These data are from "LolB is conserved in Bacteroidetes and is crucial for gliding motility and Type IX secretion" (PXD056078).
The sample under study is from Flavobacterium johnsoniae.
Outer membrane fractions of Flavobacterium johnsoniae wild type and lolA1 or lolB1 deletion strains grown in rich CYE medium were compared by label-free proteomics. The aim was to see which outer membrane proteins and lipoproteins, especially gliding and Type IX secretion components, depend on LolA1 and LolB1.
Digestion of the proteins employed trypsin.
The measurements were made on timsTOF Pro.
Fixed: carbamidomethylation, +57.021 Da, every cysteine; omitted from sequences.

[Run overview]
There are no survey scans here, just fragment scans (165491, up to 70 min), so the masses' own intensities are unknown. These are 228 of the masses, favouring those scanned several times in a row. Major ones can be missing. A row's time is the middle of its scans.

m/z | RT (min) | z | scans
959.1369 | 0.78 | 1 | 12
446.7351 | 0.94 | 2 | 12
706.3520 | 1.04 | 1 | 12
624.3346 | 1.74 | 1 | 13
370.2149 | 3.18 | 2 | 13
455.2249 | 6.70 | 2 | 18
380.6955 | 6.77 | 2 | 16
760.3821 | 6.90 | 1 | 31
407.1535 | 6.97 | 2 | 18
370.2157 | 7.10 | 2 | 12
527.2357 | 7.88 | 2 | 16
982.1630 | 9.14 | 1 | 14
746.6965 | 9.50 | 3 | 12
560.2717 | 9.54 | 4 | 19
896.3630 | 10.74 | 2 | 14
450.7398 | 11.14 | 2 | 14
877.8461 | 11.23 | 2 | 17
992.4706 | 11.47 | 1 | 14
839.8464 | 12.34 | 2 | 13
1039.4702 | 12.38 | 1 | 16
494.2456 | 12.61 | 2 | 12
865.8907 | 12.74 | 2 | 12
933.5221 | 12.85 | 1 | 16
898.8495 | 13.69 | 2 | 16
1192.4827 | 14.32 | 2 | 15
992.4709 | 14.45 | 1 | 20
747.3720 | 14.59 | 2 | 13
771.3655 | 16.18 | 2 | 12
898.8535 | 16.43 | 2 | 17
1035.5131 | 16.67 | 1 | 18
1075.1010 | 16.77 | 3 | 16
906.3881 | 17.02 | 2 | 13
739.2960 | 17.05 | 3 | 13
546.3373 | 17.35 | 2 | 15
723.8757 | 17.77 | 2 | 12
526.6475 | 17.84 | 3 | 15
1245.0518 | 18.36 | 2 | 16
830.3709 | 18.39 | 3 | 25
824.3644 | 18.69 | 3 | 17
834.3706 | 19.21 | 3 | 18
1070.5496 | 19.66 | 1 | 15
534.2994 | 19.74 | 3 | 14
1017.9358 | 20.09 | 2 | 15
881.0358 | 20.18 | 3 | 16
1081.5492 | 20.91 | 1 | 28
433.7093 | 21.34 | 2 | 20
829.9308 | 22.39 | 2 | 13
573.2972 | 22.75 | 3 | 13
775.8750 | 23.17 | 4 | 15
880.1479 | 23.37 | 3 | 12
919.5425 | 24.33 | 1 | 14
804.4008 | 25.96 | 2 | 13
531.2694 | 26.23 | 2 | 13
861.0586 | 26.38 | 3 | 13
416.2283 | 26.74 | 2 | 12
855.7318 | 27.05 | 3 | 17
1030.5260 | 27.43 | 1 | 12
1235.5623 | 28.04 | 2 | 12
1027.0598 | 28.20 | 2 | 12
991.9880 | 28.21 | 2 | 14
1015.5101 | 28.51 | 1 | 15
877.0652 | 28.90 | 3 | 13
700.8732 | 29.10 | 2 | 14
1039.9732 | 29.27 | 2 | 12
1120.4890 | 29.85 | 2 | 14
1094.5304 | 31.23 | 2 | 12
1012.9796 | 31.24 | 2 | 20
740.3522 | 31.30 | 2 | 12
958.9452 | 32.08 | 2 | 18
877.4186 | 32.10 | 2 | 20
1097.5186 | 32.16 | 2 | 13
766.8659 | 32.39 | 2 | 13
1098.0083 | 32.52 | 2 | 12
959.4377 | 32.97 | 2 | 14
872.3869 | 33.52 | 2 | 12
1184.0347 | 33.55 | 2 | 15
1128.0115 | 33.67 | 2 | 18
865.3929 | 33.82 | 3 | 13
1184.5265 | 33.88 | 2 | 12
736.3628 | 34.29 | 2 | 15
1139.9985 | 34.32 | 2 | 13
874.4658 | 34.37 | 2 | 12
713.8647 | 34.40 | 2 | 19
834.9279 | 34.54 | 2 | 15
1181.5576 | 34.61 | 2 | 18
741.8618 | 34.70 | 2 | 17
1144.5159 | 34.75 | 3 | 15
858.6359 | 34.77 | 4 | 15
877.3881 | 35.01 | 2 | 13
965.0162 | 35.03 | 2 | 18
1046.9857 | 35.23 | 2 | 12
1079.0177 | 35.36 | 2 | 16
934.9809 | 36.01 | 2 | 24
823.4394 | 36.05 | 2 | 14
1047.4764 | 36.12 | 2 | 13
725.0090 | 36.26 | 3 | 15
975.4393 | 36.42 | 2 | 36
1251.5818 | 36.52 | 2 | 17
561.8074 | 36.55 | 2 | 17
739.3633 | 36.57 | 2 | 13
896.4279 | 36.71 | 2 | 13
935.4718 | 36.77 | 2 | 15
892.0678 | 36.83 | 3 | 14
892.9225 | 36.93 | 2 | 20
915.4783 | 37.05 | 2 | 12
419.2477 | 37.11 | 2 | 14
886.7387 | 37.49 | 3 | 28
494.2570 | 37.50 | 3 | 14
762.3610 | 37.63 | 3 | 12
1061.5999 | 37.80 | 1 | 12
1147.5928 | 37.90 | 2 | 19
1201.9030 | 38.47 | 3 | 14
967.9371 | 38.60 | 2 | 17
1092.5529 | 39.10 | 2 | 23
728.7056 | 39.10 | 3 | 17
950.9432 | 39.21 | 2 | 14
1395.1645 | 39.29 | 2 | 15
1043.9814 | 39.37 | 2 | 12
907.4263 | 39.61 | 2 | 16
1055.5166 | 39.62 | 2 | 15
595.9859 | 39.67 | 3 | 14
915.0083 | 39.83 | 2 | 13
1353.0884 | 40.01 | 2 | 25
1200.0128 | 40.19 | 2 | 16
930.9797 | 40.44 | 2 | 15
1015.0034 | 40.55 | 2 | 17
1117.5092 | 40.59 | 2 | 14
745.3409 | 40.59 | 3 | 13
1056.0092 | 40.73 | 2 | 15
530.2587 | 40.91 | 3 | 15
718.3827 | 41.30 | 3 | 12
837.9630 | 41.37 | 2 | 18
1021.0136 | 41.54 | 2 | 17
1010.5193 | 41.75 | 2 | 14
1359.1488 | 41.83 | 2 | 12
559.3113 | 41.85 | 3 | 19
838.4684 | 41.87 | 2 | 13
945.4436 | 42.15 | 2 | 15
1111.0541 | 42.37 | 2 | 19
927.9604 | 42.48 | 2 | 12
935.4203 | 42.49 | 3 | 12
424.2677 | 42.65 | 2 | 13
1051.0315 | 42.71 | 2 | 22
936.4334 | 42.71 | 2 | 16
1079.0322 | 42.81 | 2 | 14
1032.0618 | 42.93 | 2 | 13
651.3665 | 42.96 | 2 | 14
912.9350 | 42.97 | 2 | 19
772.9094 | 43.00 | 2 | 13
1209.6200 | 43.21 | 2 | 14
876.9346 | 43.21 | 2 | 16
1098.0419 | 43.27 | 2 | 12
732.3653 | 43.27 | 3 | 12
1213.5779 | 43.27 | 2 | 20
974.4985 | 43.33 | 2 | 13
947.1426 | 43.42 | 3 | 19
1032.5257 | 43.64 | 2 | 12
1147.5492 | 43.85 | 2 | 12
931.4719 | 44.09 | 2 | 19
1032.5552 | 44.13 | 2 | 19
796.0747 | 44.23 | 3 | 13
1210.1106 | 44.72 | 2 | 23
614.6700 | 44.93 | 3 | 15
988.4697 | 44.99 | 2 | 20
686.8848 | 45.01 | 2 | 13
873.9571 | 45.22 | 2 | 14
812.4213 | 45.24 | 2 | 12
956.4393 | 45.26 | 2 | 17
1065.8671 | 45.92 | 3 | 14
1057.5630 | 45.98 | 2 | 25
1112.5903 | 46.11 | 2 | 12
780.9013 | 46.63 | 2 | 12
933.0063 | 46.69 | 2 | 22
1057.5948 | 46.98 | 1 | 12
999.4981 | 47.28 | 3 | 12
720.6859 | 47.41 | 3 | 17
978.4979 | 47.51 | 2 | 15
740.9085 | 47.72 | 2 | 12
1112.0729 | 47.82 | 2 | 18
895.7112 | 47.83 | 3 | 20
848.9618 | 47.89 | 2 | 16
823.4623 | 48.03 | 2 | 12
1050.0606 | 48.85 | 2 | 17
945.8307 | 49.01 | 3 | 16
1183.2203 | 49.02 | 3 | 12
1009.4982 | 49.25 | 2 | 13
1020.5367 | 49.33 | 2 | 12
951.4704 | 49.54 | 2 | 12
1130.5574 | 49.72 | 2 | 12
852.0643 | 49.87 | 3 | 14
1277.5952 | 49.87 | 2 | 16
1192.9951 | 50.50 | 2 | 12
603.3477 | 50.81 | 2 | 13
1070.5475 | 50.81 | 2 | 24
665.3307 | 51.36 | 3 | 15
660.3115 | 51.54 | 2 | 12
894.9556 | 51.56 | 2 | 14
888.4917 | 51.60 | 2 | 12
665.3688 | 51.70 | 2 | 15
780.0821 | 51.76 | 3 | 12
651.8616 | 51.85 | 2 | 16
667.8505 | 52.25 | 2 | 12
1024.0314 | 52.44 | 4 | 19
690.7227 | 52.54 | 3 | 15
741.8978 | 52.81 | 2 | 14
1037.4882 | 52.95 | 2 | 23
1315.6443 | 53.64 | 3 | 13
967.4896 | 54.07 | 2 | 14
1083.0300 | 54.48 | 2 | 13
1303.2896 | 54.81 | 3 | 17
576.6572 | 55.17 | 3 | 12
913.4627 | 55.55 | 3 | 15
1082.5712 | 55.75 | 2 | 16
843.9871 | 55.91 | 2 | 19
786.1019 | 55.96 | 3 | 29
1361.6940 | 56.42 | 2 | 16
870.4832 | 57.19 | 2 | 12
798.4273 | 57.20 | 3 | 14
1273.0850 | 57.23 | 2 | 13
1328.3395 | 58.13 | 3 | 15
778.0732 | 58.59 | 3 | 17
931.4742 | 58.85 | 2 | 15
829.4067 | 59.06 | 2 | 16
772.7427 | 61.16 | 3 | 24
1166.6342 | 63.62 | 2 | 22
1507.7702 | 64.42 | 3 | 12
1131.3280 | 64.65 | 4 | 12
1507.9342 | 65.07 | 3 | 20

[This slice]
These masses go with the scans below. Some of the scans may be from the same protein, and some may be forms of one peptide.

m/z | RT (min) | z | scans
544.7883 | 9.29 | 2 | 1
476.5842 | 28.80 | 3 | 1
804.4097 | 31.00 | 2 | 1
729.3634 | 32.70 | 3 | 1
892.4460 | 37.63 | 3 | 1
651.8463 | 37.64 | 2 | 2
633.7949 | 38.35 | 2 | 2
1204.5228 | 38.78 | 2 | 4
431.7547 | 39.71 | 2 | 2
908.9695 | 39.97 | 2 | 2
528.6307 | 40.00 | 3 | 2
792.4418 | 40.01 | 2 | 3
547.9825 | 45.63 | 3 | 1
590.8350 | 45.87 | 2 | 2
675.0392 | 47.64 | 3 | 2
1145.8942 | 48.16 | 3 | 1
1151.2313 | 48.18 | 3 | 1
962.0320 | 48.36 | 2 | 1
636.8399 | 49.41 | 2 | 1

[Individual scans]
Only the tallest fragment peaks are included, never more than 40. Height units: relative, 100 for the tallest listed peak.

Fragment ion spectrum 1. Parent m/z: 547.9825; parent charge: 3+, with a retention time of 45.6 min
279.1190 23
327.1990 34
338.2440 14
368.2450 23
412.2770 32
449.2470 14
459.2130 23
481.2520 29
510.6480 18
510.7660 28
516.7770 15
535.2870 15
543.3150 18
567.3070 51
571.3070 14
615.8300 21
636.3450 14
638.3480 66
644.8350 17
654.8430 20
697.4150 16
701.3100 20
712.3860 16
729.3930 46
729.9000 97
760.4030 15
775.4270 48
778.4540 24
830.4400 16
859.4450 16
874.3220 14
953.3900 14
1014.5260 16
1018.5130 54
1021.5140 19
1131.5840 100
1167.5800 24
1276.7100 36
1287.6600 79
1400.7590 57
Fragment annotation:
mz,ion
638.3480,y5
481.2520,y7 2+
1018.5130,y8
1131.5840,y9
615.8300,y10 2+
1287.6600,y11
1400.7590,y12
729.3930,y13 2+
327.1990,int. GLGV
Top hit: ALGLGVLGWHSYLQK
Estimated confidence: fairly high, 90%

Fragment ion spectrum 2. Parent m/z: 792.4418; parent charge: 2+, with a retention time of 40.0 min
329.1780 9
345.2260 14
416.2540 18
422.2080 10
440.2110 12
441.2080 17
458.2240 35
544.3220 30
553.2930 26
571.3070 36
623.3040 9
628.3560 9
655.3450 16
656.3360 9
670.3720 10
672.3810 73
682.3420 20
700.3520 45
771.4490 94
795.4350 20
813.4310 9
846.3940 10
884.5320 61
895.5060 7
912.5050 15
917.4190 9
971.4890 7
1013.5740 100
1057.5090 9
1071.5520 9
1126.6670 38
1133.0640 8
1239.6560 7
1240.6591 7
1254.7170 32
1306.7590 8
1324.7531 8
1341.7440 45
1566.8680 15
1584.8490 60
Fragment annotation:
mz,ion
345.2260,y3
544.3220,y5
672.3810,y6
771.4490,y7
884.5320,y8
1013.5740,y9
1126.6670,y10
1254.7170,y11
1341.7440,y12
458.2240,b4
571.3070,b5
700.3520,b6
813.4310,b7
912.5050,b8
1239.6560,b11
655.3450,y6-NH3
440.2110,b4-H2O
553.2930,b5-H2O
682.3420,b6-H2O
795.4350,b7-H2O
1240.6591,b11 isotope
Top hit: EISQLEIVQQAGIR
Estimated confidence: high, 99%

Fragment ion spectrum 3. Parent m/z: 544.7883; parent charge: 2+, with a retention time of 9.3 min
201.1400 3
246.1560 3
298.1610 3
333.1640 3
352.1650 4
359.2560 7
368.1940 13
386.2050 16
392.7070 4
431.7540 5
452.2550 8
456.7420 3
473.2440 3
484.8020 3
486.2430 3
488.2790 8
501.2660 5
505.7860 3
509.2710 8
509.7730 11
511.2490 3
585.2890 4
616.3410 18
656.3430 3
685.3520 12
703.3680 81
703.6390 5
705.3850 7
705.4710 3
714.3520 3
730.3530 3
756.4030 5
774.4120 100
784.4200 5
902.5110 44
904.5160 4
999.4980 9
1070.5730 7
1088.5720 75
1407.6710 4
Fragment annotation:
mz,ion
246.1560,y2
488.2790,y4
616.3410,y5
703.3680,y6
774.4120,y7
902.5110,y8
509.2710,y9 2+
386.2050,b4
473.2440,b5
756.4030,y7-H2O
368.1940,b4-H2O
1088.5720,p
Top hit: ADKASQELAR
Estimated confidence: high, 99%

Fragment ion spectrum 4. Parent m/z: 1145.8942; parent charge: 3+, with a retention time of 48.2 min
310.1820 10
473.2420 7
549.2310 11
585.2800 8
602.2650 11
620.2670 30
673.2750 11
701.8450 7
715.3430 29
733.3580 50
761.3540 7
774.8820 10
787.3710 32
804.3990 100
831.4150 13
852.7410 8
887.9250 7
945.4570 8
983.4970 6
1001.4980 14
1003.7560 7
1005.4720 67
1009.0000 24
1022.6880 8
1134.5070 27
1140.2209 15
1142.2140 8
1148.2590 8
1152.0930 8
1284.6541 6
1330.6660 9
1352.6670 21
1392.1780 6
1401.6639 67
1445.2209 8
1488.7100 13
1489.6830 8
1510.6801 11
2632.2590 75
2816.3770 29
Fragment annotation:
mz,ion
310.1820,y2
473.2420,y3
761.3540,y6
1005.4720,y8
1134.5070,y9
1401.6639,y12
1488.7100,y13
887.9250,y16 2+
2632.2590,y25
2816.3770,y27
549.2310,b5
620.2670,b6
733.3580,b7
804.3990,b8
602.2650,b6-H2O
715.3430,b7-H2O
787.3710,b8-NH3
1140.2209,p-NH3 3+
Top hit: NTTTMAIAPTTSSSAILGQTSPGIEPFSSNYYK
Estimated confidence: fairly high, 90%

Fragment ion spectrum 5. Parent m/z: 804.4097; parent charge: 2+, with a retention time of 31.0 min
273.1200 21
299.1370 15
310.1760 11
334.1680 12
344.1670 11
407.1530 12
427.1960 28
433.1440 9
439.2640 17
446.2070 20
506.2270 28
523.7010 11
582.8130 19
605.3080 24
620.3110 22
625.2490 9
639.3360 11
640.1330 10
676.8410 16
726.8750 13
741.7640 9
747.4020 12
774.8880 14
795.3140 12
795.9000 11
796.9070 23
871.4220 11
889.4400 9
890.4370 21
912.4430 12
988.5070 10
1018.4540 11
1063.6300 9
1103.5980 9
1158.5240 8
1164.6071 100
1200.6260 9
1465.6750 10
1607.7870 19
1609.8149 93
Fragment annotation: -
Top hit: no peptide assigned

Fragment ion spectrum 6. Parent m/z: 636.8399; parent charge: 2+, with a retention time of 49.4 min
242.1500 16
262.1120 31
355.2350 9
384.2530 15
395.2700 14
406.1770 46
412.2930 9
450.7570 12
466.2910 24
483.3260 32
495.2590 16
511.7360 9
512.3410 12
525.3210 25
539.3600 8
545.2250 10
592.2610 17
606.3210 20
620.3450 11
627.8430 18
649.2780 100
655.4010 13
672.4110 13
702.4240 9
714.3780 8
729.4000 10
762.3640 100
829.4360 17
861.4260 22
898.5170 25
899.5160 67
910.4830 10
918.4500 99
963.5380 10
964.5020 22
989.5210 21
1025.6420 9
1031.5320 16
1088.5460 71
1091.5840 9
Fragment annotation:
mz,ion
406.1770,y3
592.2610,y4
649.2780,y5
762.3640,y6
861.4260,y7
918.4500,y8
1031.5320,y9
1088.5460,y10
242.1500,b3
355.2350,b4
1091.5840,b11
627.8430,p-H2O 2+
Top hit: ALGLGVLGWHSY
Estimated confidence: high, 99%

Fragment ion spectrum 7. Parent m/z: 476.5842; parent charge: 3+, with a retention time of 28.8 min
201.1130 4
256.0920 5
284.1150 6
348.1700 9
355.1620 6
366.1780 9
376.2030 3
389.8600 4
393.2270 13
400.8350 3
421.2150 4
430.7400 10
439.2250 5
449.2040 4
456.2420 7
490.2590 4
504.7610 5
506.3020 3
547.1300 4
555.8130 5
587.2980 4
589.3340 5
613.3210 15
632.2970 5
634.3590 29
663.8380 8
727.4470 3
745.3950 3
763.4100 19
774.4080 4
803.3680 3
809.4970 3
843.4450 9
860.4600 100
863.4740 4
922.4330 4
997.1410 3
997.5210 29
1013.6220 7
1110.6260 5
Fragment annotation:
mz,ion
393.2270,y3
506.3020,y4
634.3590,y6
763.4100,y7
860.4600,y8
430.7400,y8 2+
997.5210,y9
1110.6260,y10
555.8130,y10 2+
613.3210,y11 2+
663.8380,y12 2+
922.4330,b9
376.2030,y3-NH3
745.3950,y7-H2O
843.4450,y8-NH3
490.2590,y9-H2O 2+
355.1620,int. PEGA
366.1780,int. DIH
Top hit: TTDIHPEGAIFAR
Estimated confidence: high, 99%

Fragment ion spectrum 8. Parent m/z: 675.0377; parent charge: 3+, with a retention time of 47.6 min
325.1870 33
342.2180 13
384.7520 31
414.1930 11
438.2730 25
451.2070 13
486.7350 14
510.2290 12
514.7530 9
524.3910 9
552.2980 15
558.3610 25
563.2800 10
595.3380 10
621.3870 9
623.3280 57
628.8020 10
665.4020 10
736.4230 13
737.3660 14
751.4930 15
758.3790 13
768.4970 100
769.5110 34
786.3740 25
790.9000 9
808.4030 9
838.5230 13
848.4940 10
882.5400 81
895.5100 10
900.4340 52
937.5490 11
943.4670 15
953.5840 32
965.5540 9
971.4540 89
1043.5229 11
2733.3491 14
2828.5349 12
Fragment annotation:
mz,ion
558.3610,y5
768.4970,y7
384.7520,y7 2+
882.5400,y8
953.5840,y9
510.2290,b5
786.3740,b7
971.4540,b10
758.3790,a7
943.4670,a10
325.1870,int. NPI
438.2730,int. PINI
Top hit: DLHSGLYGGAVANPINILAK
Estimated confidence: fairly high, 90%

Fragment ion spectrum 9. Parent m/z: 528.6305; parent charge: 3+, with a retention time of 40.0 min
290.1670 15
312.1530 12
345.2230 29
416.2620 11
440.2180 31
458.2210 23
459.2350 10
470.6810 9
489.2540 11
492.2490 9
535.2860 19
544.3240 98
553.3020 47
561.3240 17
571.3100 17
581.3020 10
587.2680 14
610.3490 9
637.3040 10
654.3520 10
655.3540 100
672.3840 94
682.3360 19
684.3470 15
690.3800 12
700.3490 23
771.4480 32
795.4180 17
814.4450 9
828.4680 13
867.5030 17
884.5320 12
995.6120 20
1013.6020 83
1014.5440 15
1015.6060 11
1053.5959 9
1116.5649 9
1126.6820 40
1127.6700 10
The same neutral mass as scan 2, in a different charge state and at about the same time. Recurring here: scan 2's b4, b5, b6, y3, y5, y6, y7 and y8.
Fragment annotation:
mz,ion
345.2230,y3
416.2620,y4
544.3240,y5
672.3840,y6
771.4480,y7
884.5320,y8
458.2210,b4
571.3100,b5
700.3490,b6
655.3540,y6-NH3
867.5030,y8-NH3
312.1530,b3-H2O
440.2180,b4-H2O
553.3020,b5-H2O
682.3360,b6-H2O
795.4180,b7-H2O
Top hit: EISQLEIVQQAGIR
Estimated confidence: high, 99%

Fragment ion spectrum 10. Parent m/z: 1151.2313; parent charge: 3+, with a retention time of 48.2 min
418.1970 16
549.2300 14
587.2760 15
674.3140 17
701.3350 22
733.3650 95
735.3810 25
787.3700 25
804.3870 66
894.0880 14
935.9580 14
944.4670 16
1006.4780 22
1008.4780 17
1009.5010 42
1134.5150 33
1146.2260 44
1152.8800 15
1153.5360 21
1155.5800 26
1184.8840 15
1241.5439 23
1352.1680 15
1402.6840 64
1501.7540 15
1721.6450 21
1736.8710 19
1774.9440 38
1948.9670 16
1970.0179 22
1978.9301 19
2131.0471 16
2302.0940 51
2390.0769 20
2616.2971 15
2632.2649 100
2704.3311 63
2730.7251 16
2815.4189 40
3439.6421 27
Fragment annotation:
mz,ion
587.2760,y4
674.3140,y5
1134.5150,y9
701.3350,y12 2+
944.4670,y17 2+
2632.2649,y25
1352.1680,y26 2+
418.1970,b4
935.9580,y17-NH3 2+
2131.0471,b22-NH3
Top hit: NTTTM[+15.9949]AIAPTTSSSAILGQTSPGIEPFSSNYYK
Estimated confidence: low, 50%
Next best: NTTTMAIAP[+15.9949]TTSSSAILGQTSPGIEPFSSNYYK (very low, 30%); NTTTMAIAPTTSSSAILGQTSP[+15.9949]GIEPFSSNYYK (very low, 10%)

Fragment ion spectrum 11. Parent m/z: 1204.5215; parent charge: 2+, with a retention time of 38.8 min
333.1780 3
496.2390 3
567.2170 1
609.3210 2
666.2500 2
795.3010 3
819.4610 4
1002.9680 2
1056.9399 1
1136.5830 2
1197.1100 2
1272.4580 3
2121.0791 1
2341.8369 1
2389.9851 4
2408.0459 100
Fragment annotation:
mz,ion
333.1780,y3
496.2390,y4
609.3210,y5
819.4610,y7
1136.5830,y10
1002.9680,y17 2+
666.2500,b6
795.3010,b7
1272.4580,b11
2408.0459,p
Top hit: AGCDYVETCDTPGYPIIYGEK
Estimated confidence: fairly high, 90%

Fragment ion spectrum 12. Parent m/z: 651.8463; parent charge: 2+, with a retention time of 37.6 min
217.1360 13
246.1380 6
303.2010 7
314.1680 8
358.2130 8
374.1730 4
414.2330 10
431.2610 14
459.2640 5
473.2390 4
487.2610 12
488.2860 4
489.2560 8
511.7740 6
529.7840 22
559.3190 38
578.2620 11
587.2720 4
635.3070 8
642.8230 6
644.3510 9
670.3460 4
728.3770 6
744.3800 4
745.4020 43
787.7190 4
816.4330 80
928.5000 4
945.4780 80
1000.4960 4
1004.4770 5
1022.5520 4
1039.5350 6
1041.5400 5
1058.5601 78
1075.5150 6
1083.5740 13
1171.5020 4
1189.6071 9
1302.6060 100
Fragment annotation:
mz,ion
303.2010,y3
431.2610,y4
559.3190,y5
745.4020,y6
816.4330,y7
945.4780,y8
473.2390,y8 2+
1058.5601,y9
529.7840,y9 2+
1189.6071,y10
358.2130,b3
487.2610,b4
744.3800,b6
1000.4960,b8
414.2330,y4-NH3
728.3770,y6-NH3
1041.5400,y9-NH3
217.1360,a2
459.2640,a4
314.1680,int. IEA
374.1730,int. MIE
Top hit: LMIEAWQQGVK
Estimated confidence: high, 99%

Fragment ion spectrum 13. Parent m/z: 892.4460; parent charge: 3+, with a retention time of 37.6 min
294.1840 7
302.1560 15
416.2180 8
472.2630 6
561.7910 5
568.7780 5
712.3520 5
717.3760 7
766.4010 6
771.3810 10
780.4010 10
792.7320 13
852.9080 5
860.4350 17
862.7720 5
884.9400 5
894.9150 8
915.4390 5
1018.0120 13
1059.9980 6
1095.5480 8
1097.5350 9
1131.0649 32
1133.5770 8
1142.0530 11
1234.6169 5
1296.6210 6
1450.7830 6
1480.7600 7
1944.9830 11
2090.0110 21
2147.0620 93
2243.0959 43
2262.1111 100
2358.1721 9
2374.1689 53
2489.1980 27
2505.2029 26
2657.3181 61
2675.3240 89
Fragment annotation:
mz,ion
294.1840,y2
561.7910,y9 2+
2090.0110,y18
2147.0620,y19
1131.0649,y20 2+
2374.1689,y21
2505.2029,y22
302.1560,b3
1142.0530,b21 2+
717.3760,y12-NH3 2+
915.4390,y15-NH3 2+
2243.0959,y20-H2O
712.3520,b8-H2O
2675.3240,p
472.2630,int. IMLN
Top hit: GIMLNGGSVQHMSQLTQQEKDVFK
Estimated confidence: fairly high, 90%

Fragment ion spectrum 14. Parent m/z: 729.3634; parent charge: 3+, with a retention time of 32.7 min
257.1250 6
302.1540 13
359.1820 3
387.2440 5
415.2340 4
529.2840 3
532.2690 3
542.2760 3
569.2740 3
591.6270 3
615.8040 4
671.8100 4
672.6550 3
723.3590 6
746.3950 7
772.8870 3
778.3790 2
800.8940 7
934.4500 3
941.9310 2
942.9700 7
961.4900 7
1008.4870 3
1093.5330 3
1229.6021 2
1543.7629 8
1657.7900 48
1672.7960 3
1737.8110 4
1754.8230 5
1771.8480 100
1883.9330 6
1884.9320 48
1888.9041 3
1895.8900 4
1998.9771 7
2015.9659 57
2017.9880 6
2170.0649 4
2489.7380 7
Against scan 13, this peptide measures about 489.25 Da lighter. The peaks in common include that scan's b3. Moved by the same mass: scan 13's y19 to 1657.7900 (y15 here), y21 to 1884.9320 (y17 here), y22 to 2015.9659 (y18 here).
Fragment annotation:
mz,ion
532.2690,y4
746.3950,y6
961.4900,y8
1229.6021,y10
1543.7629,y13
800.8940,y14 2+
1657.7900,y15
1771.8480,y16
1884.9320,y17
942.9700,y17 2+
2015.9659,y18
1008.4870,y18 2+
302.1540,b3
415.2340,b4
529.2840,b5
1754.8230,y16-NH3
934.4500,y17-NH3 2+
1998.9771,y18-NH3
569.2740,b6-NH3
387.2440,a4
723.3590,p-H2O 3+
257.1250,int. QQ
Top hit: GIMLNGGSVQHMSQLTQQEK
Estimated confidence: high, 99%

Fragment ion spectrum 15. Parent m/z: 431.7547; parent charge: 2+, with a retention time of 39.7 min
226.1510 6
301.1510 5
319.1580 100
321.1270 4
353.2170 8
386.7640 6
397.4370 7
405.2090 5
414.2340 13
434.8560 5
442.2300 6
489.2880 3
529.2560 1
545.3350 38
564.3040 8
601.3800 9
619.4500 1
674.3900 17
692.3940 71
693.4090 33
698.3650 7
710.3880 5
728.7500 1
Fragment annotation:
mz,ion
545.3350,y5
692.3940,y6
405.2090,b4
674.3900,y6-H2O
Top hit: VAFSLTPK
Estimated confidence: medium, 70%

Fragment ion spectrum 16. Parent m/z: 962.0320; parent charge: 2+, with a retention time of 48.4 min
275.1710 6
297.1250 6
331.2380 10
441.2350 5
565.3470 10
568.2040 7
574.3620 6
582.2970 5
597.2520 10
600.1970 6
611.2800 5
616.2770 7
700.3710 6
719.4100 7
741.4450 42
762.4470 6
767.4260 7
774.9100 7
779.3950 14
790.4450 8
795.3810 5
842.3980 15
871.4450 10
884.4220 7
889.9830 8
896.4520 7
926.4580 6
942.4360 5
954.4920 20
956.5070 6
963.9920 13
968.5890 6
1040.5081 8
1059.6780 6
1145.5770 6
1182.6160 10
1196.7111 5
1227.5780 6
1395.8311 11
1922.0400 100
Fragment annotation:
mz,ion
331.2380,y3
741.4450,y7
968.5890,y9
1395.8311,y13
762.4470,y14 2+
842.3980,b8
1182.6160,b11
597.2520,b6-H2O
Top hit: VDQGQSLNLNIPAELAIK
Estimated confidence: fairly high, 90%

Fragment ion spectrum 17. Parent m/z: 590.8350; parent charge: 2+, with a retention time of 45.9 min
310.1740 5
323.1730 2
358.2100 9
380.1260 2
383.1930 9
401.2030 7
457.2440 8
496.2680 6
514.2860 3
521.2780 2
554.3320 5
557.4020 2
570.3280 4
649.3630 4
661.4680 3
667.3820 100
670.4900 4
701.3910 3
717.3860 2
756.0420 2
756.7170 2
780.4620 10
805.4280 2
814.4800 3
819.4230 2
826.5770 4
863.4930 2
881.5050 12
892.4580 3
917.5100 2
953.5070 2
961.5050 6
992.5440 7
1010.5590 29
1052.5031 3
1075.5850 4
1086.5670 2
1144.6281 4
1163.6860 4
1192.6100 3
Fragment annotation:
mz,ion
310.1740,y2
457.2440,y3
570.3280,y4
667.3820,y5
780.4620,y6
881.5050,y7
1010.5590,y8
401.2030,b4
514.2860,b5
863.4930,y7-H2O
992.5440,y8-H2O
383.1930,b4-H2O
496.2680,b5-H2O
358.2100,int. PLF
521.2780,int. PLFY
Top hit: GIETIPLFYK
Estimated confidence: high, 99%

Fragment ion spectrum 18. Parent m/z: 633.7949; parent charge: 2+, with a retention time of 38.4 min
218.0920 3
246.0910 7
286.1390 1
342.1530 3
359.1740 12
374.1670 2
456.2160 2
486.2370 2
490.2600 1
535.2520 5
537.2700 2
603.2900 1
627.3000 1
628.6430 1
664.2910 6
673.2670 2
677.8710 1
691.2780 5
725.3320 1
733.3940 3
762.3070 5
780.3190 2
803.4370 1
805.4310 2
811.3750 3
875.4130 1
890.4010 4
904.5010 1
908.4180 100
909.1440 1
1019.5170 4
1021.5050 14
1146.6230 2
Fragment annotation:
mz,ion
535.2520,y5
664.2910,y6
811.3750,y7
908.4180,y8
1021.5050,y9
246.0910,b2
359.1740,b3
603.2900,b5
890.4010,y8-H2O
342.1530,b3-NH3
218.0920,a2
691.2780,int. PFEGME
Top hit: NMIPFEGMEAK
Estimated confidence: high, 99%

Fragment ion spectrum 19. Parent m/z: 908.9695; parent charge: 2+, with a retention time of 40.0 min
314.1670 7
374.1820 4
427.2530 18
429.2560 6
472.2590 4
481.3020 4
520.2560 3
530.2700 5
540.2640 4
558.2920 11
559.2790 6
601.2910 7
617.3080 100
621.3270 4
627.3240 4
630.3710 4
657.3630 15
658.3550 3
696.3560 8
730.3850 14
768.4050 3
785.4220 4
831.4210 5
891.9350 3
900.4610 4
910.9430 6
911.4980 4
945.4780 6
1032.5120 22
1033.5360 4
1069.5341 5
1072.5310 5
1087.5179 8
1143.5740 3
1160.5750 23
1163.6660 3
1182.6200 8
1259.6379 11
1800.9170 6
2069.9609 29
Fragment annotation:
mz,ion
520.2560,y4
617.3080,y5
730.3850,y6
945.4780,y8
1032.5120,y9
1160.5750,y10
1259.6379,y11
314.1670,b3
427.2530,b4
558.2920,b5
657.3630,b6
785.4220,b7
621.3270,y11-H2O 2+
768.4050,b7-NH3
1069.5341,b10-H2O
1182.6200,b11-H2O
900.4610,p-NH3 2+
472.2590,int. LMVQ
Top hit: ALELMVQSNTLPCNVK
Estimated confidence: high, 99%

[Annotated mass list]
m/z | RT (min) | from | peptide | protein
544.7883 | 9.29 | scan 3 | ADKASQELAR | Ribonucleoside-diphosphate reductase, alpha chain (A5FCJ4)
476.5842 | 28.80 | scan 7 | TTDIHPEGAIFAR | Peptidase subfamily M20A peptidase dimerisation domain protein (A5FK78)
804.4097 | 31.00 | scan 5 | unassigned | -
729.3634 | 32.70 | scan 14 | GIMLNGGSVQHMSQLTQQEK | Ribonucleoside-diphosphate reductase, alpha chain (A5FCJ4)
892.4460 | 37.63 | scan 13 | GIMLNGGSVQHMSQLTQQEKDVFK | Ribonucleoside-diphosphate reductase, alpha chain (A5FCJ4)
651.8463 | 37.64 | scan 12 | LMIEAWQQGVK | Ribonucleoside-diphosphate reductase, alpha chain (A5FCJ4)
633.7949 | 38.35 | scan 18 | NMIPFEGMEAK | Ribonucleoside-diphosphate reductase, alpha chain (A5FCJ4)
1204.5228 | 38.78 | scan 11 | AGCDYVETCDTPGYPIIYGEK | Peptidase subfamily M20A peptidase dimerisation domain protein (A5FK78)
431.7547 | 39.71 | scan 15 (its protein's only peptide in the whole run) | VAFSLTPK (uncertain) | Carbohydrate-binding family V/XII (A0A1M5TQR0), if the peptide is right (rests on one peptide)
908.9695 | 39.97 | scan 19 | ALELMVQSNTLPCNVK | Peptidase subfamily M20A peptidase dimerisation domain protein (A5FK78)
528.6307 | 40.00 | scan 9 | EISQLEIVQQAGIR | Ribonucleoside-diphosphate reductase, alpha chain (A5FCJ4)
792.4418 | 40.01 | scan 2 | EISQLEIVQQAGIR | Ribonucleoside-diphosphate reductase, alpha chain (A5FCJ4)
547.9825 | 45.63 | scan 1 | ALGLGVLGWHSYLQK | Ribonucleoside-diphosphate reductase, alpha chain (A5FCJ4)
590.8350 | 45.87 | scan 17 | GIETIPLFYK | Peptidase subfamily M20A peptidase dimerisation domain protein (A5FK78)
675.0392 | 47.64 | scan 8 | DLHSGLYGGAVANPINILAK | Peptidase subfamily M20A peptidase dimerisation domain protein (A5FK78)
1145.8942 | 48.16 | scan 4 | NTTTMAIAPTTSSSAILGQTSPGIEPFSSNYYK | Ribonucleoside-diphosphate reductase, alpha chain (A5FCJ4)
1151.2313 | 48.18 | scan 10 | NTTTM[+15.9949]AIAPTTSSSAILGQTSPGIEPFSSNYYK (site uncertain) | Ribonucleoside-diphosphate reductase, alpha chain (A5FCJ4)
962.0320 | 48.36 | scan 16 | VDQGQSLNLNIPAELAIK | Ribonucleoside-diphosphate reductase, alpha chain (A5FCJ4)
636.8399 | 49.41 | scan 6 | ALGLGVLGWHSY | Ribonucleoside-diphosphate reductase, alpha chain (A5FCJ4)

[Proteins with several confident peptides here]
- Scans 1, 2, 3, 4, 6, 9, 10, 12, 13, 14, 16 and 18: 10 peptides of Ribonucleoside-diphosphate reductase, alpha chain (Fjoh_4065, A5FCJ4). These scans cover residues 336-361, 375-384, 399-431, 463-486, 490-503, 507-524 and 529-539 of its 565 residues.
- Scans 7, 8, 11, 17 and 19: 5 peptides of Peptidase subfamily M20A peptidase dimerisation domain protein (Fjoh_1360, A5FK78). These scans cover residues 52-72, 109-121, 136-151, 216-235 and 446-455 of its 463 residues.